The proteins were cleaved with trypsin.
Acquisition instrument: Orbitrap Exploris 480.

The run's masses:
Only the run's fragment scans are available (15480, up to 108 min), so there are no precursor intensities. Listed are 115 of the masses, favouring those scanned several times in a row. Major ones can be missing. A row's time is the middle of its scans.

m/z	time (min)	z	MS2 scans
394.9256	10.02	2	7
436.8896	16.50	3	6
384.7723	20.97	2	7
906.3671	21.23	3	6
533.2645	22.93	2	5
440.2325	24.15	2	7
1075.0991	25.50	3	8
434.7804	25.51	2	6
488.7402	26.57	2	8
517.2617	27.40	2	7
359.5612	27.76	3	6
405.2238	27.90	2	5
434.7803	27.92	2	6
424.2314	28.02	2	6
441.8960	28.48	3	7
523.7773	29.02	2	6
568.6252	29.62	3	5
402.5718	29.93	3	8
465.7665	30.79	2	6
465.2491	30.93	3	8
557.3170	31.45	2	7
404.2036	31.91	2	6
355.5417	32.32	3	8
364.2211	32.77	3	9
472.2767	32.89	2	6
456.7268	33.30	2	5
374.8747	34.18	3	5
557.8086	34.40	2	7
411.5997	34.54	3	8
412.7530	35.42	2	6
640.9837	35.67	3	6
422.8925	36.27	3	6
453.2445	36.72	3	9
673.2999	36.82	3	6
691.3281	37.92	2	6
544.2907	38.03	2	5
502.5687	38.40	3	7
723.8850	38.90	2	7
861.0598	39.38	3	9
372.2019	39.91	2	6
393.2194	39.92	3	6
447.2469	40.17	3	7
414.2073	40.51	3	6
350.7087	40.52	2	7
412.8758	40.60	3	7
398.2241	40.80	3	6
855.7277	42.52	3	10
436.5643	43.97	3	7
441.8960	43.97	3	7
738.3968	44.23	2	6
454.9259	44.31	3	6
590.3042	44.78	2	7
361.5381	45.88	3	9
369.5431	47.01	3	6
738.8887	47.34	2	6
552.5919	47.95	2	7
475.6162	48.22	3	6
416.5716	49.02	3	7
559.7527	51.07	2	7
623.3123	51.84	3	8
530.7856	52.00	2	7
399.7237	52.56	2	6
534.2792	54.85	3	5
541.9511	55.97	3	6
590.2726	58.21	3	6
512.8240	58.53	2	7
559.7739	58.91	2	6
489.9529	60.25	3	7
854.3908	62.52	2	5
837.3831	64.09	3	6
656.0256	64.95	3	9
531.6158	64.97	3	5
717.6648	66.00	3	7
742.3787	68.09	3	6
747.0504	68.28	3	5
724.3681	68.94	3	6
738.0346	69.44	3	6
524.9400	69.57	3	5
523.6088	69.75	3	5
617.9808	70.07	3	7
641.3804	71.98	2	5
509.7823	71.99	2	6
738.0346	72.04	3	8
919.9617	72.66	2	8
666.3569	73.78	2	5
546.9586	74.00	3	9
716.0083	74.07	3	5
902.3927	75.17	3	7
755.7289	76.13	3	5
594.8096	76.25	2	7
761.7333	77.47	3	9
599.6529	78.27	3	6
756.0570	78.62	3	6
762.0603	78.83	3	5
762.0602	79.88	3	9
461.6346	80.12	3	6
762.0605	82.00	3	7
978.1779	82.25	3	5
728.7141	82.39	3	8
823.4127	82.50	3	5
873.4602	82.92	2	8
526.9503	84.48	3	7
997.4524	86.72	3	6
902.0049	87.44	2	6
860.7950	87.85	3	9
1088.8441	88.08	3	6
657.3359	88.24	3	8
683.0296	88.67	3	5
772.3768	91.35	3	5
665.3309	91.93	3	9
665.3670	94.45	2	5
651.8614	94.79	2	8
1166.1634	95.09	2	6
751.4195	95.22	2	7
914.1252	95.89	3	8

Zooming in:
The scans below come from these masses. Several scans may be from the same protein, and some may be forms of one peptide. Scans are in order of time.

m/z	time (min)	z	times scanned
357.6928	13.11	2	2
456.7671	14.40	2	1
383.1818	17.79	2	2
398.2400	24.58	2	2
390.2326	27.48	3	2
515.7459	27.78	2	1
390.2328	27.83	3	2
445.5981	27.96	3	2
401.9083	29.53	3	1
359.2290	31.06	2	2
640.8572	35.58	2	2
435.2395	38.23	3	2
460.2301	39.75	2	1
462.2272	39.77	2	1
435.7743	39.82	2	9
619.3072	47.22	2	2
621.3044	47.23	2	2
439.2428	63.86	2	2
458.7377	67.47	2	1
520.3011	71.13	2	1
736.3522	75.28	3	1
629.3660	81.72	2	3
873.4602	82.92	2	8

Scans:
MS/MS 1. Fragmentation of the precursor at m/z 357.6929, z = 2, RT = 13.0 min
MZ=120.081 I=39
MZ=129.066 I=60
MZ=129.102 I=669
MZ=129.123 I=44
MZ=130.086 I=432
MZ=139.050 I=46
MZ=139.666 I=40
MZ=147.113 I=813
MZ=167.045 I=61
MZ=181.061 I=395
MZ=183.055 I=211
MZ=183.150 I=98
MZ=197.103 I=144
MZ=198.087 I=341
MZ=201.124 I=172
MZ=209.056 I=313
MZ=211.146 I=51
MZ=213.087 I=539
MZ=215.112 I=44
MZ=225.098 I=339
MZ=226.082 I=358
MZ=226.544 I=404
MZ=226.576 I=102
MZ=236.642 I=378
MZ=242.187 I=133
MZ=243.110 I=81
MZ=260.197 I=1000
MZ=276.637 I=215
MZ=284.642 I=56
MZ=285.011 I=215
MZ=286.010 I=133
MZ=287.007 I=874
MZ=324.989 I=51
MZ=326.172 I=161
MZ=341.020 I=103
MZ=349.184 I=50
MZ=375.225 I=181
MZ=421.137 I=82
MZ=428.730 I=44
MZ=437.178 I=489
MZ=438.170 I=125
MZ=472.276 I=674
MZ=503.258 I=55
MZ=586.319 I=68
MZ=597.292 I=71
Assigned peaks: 147.113 is y1, 260.197 is y2, 375.225 is y3, 472.276 is y4, 236.642 is y4²⁺, 586.319 is y5, 129.066 is b2, 243.110 is b3, 129.102 is y1-H2O, 130.086 is y1-NH3, 242.187 is y2-H2O, 225.098 is b3-H2O, 226.082 is b3-NH3, 437.178 is b5-H2O, 215.112 is a3, 213.087 is int(PD), 326.172 is int(PDL)
Best hit: GANPDLK 99%

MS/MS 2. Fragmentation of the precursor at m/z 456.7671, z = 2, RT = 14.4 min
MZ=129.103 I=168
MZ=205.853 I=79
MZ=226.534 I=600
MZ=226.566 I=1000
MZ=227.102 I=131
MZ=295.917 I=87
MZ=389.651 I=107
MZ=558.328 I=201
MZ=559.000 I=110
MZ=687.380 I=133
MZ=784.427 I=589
Assigned peaks: 558.328 is y5, 687.380 is y6, 784.427 is y7
Best hit: KPELVNGR 90%

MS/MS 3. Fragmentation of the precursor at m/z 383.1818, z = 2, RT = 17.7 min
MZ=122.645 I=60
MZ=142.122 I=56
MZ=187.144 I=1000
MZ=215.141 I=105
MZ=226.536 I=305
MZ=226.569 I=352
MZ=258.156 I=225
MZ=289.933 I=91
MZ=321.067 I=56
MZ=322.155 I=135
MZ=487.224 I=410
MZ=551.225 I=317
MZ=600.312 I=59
Assigned peaks: -
Best hit: unassigned

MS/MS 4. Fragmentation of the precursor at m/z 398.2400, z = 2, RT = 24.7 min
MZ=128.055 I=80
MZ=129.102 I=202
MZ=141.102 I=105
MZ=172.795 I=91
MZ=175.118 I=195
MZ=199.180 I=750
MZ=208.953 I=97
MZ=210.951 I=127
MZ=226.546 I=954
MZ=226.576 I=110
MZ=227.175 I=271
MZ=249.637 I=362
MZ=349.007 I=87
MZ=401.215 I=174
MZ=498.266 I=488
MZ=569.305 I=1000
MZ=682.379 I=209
Assigned peaks: 175.118 is y1, 401.215 is y3, 498.266 is y4, 249.637 is y4²⁺, 569.305 is y5, 682.379 is y6, 227.175 is b2, 199.180 is a2
Best hit: IIAPPER 90%

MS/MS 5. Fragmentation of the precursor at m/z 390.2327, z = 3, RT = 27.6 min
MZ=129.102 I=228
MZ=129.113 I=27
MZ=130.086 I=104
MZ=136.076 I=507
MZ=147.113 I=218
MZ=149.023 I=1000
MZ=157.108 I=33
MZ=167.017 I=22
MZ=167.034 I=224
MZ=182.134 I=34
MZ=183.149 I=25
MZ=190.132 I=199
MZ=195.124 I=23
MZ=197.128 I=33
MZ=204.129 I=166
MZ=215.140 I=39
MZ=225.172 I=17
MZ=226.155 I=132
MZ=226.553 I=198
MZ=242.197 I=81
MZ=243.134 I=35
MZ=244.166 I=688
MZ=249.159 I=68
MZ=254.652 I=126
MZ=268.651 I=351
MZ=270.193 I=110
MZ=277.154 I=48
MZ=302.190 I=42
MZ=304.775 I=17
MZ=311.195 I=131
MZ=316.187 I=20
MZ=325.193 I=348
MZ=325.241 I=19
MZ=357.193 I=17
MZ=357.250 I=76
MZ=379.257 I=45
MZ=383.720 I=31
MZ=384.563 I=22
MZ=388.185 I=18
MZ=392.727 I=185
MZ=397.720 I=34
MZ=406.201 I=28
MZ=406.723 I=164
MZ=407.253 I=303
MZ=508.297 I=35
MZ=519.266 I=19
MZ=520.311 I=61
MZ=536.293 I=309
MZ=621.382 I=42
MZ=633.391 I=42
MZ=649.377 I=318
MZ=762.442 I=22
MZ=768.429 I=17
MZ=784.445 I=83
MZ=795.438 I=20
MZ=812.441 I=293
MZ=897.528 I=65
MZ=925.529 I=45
Assigned peaks: 147.113 is y1, 244.166 is y2, 357.250 is y3, 812.441 is b7, 925.529 is b8, 129.102 is y1-H2O, 130.086 is y1-NH3, 226.155 is y2-H2O, 784.445 is a7, 897.528 is a8
Best hit: ILDVLEEIPK 90%

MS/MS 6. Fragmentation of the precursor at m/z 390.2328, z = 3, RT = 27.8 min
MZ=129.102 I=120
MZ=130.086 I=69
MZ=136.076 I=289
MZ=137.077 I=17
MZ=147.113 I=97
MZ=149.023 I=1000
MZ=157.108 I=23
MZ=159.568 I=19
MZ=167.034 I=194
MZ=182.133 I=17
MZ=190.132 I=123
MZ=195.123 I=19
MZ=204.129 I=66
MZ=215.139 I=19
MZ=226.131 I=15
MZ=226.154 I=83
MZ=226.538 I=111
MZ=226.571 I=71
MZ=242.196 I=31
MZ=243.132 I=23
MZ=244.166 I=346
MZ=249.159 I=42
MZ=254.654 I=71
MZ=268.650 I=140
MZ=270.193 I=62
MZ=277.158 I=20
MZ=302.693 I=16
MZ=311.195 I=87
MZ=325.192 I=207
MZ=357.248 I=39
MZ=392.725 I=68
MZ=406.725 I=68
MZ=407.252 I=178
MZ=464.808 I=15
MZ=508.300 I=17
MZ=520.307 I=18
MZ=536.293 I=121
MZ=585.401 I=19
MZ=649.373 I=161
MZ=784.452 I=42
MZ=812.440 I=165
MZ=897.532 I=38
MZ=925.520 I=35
The same precursor as scan 5 and at about the same time. Recurring here: scan 5's b7, b8, y1, y2 and y3.
Assigned peaks: 147.113 is y1, 244.166 is y2, 357.248 is y3, 812.440 is b7, 925.520 is b8, 129.102 is y1-H2O, 130.086 is y1-NH3, 226.154 is y2-H2O, 897.532 is a8
Best hit: ILDVLEEIPK 90%

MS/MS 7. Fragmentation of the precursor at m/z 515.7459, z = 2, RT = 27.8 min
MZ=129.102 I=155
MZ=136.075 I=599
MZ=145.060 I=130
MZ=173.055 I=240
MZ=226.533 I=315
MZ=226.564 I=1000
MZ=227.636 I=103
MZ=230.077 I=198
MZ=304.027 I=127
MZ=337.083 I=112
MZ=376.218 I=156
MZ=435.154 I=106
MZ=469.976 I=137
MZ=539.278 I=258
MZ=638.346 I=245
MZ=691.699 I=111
Assigned peaks: 376.218 is y4, 539.278 is y5, 638.346 is y6, 173.055 is b2, 230.077 is b3, 129.102 is y1-H2O, 145.060 is a2, 136.075 is Imm-Y
Best hit: DGGYVYTAGK 99%

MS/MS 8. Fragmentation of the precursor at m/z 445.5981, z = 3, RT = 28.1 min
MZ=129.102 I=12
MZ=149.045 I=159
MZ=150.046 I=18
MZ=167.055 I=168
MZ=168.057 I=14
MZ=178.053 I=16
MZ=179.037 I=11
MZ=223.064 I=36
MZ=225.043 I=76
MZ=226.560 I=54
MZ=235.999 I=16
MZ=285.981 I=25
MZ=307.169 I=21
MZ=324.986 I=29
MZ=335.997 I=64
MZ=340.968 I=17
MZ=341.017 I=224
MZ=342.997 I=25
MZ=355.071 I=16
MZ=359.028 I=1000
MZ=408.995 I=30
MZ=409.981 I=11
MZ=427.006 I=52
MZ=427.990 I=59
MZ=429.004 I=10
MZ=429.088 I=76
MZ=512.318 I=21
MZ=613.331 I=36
Assigned peaks: 613.331 is b5, 307.169 is b5²⁺
Best hit: LRSQQISKIYV 60%

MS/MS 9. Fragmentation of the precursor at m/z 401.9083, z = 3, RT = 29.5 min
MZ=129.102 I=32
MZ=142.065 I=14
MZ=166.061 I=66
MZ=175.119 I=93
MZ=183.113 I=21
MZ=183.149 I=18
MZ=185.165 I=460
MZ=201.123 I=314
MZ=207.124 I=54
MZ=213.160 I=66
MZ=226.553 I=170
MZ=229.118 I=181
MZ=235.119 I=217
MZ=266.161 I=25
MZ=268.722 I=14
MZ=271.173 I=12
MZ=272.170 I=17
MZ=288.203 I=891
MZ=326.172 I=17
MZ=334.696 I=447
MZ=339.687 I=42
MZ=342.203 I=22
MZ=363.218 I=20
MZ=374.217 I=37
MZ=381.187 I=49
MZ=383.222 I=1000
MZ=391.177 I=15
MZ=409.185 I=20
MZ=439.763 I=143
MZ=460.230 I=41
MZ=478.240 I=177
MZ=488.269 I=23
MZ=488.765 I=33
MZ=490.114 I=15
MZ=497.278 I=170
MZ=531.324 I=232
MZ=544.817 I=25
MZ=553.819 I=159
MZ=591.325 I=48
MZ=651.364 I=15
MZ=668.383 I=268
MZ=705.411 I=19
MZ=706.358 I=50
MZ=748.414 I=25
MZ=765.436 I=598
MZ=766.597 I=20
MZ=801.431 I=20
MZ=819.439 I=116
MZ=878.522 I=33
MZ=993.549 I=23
Assigned peaks: 175.119 is y1, 288.203 is y2, 201.123 is b2, 488.269 is b5, 271.173 is y2-NH3, 183.113 is b2-H2O, 383.222 is b4-H2O
Best hit: SITVSALPFLR 90%
Apparently also in the isolation window: VLDLPHKDLR (3+), giving 213.160 is b2, 531.324 is y4, 668.383 is y5, 765.436 is y6, 878.522 is y7, 993.549 is y8

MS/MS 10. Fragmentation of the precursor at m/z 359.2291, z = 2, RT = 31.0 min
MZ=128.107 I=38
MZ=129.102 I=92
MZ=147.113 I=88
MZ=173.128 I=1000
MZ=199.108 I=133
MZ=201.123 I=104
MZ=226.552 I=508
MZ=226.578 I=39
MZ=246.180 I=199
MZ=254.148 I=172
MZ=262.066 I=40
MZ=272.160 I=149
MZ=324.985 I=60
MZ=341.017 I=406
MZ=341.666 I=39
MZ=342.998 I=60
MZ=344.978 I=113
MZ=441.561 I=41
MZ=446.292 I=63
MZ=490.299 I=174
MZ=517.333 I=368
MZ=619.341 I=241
Assigned peaks: 147.113 is y1, 246.180 is y2, 446.292 is y4, 517.333 is y5, 201.123 is b2, 272.160 is b3, 129.102 is y1-H2O, 254.148 is b3-H2O, 173.128 is a2
Best hit: SIASIVK 50%

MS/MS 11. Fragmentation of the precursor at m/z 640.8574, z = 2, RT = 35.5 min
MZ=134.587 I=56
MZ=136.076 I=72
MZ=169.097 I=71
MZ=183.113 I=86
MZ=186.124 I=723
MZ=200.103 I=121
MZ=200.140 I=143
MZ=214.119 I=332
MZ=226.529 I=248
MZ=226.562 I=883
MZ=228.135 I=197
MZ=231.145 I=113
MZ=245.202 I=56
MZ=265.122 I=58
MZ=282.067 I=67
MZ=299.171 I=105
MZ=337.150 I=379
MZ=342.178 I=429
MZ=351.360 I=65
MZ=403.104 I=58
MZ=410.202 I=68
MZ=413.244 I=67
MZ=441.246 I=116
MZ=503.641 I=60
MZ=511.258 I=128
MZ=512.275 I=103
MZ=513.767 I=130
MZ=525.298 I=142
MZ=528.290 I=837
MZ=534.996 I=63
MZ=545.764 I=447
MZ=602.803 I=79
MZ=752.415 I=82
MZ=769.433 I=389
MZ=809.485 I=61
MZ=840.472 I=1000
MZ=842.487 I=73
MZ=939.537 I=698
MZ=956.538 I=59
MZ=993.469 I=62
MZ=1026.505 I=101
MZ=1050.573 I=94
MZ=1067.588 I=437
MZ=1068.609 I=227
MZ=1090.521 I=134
Assigned peaks: -
Best hit: unassigned

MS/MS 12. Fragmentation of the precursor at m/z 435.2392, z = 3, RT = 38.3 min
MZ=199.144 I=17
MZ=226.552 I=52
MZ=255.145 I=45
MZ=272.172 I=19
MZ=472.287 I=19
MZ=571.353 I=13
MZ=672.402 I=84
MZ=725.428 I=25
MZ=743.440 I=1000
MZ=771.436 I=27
Assigned peaks: 272.172 is y2, 472.287 is y4, 743.440 is y7, 255.145 is y2-NH3, 725.428 is y7-H2O
Best hit: MEAKTLGTVTPR 75%

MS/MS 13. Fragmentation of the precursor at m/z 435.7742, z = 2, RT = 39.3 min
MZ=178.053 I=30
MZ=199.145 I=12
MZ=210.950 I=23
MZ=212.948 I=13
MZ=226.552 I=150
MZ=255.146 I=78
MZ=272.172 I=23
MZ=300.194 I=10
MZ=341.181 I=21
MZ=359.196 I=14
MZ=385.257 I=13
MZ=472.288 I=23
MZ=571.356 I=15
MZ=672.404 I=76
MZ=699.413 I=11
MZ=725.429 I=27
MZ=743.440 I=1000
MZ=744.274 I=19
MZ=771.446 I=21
Assigned peaks: 571.356 is y5, 385.257 is y7²⁺, 300.194 is b3
Best hit: TVVPKAQK 30%

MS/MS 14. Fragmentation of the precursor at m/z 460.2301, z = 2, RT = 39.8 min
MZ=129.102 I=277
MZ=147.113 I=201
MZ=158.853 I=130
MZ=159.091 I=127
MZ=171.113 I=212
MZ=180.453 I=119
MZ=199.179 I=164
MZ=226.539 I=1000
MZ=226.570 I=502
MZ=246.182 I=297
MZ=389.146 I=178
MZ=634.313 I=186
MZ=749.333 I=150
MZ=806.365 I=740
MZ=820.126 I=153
Assigned peaks: 147.113 is y1, 246.182 is y2, 634.313 is y5, 749.333 is y6, 806.365 is y7, 171.113 is b2, 129.102 is y1-H2O, 389.146 is int(DSW), 159.091 is Imm-W
Best hit: LGDSWDVK 99%

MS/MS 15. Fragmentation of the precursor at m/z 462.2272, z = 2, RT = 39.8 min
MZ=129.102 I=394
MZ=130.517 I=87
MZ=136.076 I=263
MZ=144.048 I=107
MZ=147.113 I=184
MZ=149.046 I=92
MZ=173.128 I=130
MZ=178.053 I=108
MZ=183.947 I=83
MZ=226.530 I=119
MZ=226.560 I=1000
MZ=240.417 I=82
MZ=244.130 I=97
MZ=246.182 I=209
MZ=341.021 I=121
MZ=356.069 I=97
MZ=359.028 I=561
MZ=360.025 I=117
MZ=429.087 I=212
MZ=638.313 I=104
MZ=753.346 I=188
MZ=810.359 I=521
Against scan 14, this peptide measures about 3.99 Da heavier. The peaks in common include that scan's y1 and y2. Moved by the same mass: that scan's y5 to 638.313, y7 to 810.359.
Assigned peaks: 147.113 is y1, 246.182 is y2, 638.313 is y5, 753.346 is y6, 810.359 is y7, 129.102 is y1-H2O
Best hit: LGDSW[+3.9949]DVK 85%

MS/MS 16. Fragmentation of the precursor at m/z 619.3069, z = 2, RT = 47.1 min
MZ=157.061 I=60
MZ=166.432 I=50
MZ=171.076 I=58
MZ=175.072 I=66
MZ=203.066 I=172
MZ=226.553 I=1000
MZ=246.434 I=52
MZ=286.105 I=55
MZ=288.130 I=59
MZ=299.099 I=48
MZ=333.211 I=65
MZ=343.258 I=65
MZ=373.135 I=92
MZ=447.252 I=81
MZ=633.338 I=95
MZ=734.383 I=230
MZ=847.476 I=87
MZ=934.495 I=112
Assigned peaks: 333.211 is y3, 447.252 is y4, 633.338 is y5, 734.383 is y6, 847.476 is y7, 934.495 is y8, 203.066 is b2, 286.105 is b3-H2O, 373.135 is b4-H2O, 175.072 is a2
Best hit: SDTSLTWNSVK 99%

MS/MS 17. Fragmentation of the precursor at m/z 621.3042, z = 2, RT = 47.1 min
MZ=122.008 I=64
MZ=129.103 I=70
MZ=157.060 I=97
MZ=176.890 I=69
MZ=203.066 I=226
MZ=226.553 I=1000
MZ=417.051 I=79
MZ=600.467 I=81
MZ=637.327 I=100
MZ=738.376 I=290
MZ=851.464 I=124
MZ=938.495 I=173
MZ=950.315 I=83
Relative to scan 16, the neutral mass is about 3.99 Da heavier. Recurring here: scan 16's b2. Shifted by that mass: that scan's y5 to 637.327, y6 to 738.376, y7 to 851.464, y8 to 938.495.
Assigned peaks: 637.327 is y5, 738.376 is y6, 851.464 is y7, 938.495 is y8, 203.066 is b2, 129.103 is y1-H2O
Best hit: SDTSLTW[+3.9949]NSVK 85%

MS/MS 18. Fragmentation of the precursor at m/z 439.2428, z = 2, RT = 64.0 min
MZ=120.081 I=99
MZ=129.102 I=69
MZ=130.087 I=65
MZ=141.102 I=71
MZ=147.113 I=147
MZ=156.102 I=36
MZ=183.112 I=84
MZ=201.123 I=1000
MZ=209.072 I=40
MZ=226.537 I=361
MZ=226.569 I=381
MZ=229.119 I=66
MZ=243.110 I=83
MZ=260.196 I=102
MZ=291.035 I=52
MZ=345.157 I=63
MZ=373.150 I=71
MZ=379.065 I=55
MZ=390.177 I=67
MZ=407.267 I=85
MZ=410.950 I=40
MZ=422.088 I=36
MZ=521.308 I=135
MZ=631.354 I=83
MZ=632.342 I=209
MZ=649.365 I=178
Assigned peaks: 147.113 is y1, 260.196 is y2, 407.267 is y3, 521.308 is y4, 649.365 is y5, 229.119 is b2, 129.102 is y1-H2O, 130.087 is y1-NH3, 632.342 is y5-NH3, 201.123 is a2, 243.110 is int(QN), 390.177 is int(QNF), 120.081 is Imm-F
Best hit: DLQNFLK 90%

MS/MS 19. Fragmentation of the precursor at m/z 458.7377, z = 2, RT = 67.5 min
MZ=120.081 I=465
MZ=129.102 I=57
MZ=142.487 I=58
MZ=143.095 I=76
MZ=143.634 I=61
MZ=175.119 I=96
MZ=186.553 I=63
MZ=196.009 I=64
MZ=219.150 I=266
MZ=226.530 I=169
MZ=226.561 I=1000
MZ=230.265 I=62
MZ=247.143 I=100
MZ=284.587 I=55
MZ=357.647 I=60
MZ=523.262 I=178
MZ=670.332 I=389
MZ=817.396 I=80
Assigned peaks: 175.119 is y1, 523.262 is y4, 670.332 is y5, 817.396 is y6, 247.143 is b2, 219.150 is a2, 120.081 is Imm-F
Best hit: VFFASW[+3.9949]R 85%

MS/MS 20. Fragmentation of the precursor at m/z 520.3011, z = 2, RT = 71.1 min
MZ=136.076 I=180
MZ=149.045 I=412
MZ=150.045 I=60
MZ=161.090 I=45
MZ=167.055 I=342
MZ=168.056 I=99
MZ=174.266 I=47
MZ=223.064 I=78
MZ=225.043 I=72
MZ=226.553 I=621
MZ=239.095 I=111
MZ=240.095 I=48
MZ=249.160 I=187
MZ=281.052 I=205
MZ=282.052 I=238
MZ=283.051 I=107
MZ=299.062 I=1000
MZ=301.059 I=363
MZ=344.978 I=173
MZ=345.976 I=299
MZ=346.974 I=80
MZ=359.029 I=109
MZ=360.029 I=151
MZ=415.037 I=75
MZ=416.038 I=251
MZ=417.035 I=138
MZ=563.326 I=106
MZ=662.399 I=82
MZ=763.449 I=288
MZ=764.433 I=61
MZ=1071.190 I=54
Assigned peaks: 563.326 is y5, 662.399 is y6, 763.449 is y7, 249.160 is a2, 136.076 is Imm-Y
Best hit: YLTVAAVFR 80%

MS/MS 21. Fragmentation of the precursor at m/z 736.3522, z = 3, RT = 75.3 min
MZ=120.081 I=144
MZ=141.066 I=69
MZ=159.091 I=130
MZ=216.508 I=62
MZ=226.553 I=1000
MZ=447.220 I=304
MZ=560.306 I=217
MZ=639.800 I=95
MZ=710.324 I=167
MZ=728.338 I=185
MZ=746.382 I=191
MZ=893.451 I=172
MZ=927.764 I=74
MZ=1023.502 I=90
Assigned peaks: 447.220 is y4, 560.306 is y5, 746.382 is y6, 893.451 is y7, 728.338 is b7, 710.324 is b7-H2O, 120.081 is Imm-F, 159.091 is Imm-W
Best hit: EGFGHLSPTGTTEFWLGNEK 90%

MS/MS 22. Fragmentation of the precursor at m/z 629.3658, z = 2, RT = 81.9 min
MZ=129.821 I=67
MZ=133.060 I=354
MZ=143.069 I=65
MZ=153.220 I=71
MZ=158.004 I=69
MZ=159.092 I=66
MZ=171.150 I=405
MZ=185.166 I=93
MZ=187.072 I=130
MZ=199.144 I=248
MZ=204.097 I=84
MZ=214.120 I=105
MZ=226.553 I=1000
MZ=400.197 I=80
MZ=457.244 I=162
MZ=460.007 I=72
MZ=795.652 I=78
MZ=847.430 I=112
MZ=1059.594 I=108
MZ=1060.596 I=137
Assigned peaks: 847.430 is y7, 1059.594 is y9, 199.144 is b2, 171.150 is a2, 1060.596 is y9 M+1
Best hit: VVVLVESM[+15.9949]IPR 60%

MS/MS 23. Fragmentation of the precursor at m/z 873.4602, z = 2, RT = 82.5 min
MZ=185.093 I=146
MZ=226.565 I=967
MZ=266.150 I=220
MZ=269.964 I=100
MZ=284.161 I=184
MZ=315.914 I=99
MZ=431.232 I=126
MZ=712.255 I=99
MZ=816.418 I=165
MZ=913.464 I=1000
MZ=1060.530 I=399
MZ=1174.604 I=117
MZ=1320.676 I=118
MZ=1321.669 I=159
Assigned peaks: -
Best hit: none found

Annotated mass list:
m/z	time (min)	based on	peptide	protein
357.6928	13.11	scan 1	GANPDLK	-
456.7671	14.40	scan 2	KPELVNGR	-
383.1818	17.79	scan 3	not assigned	-
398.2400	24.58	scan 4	IIAPPER	-
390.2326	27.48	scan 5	ILDVLEEIPK	-
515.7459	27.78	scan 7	DGGYVYTAGK	-
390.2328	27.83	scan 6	ILDVLEEIPK	-
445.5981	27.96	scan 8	LRSQQISKIYV (uncertain)	-
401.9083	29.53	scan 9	SITVSALPFLR	-
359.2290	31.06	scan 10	SIASIVK (only a guess)	Glyceraldehyde-3-phosphate dehydrogenase (A0A1M7T5U4), if the peptide is right
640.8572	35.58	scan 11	not assigned	-
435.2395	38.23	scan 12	MEAKTLGTVTPR (uncertain)	-
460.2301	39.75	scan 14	LGDSWDVK	-
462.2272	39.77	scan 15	LGDSW[+3.9949]DVK	-
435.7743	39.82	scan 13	TVVPKAQK (only a guess)	-
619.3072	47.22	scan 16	SDTSLTWNSVK	-
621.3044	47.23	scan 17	SDTSLTW[+3.9949]NSVK	-
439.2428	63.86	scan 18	DLQNFLK	-
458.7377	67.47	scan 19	VFFASW[+3.9949]R	-
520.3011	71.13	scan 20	YLTVAAVFR (uncertain)	-
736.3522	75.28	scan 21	EGFGHLSPTGTTEFWLGNEK	-
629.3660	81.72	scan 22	VVVLVESM[+15.9949]IPR (uncertain)	-
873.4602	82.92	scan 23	not assigned	-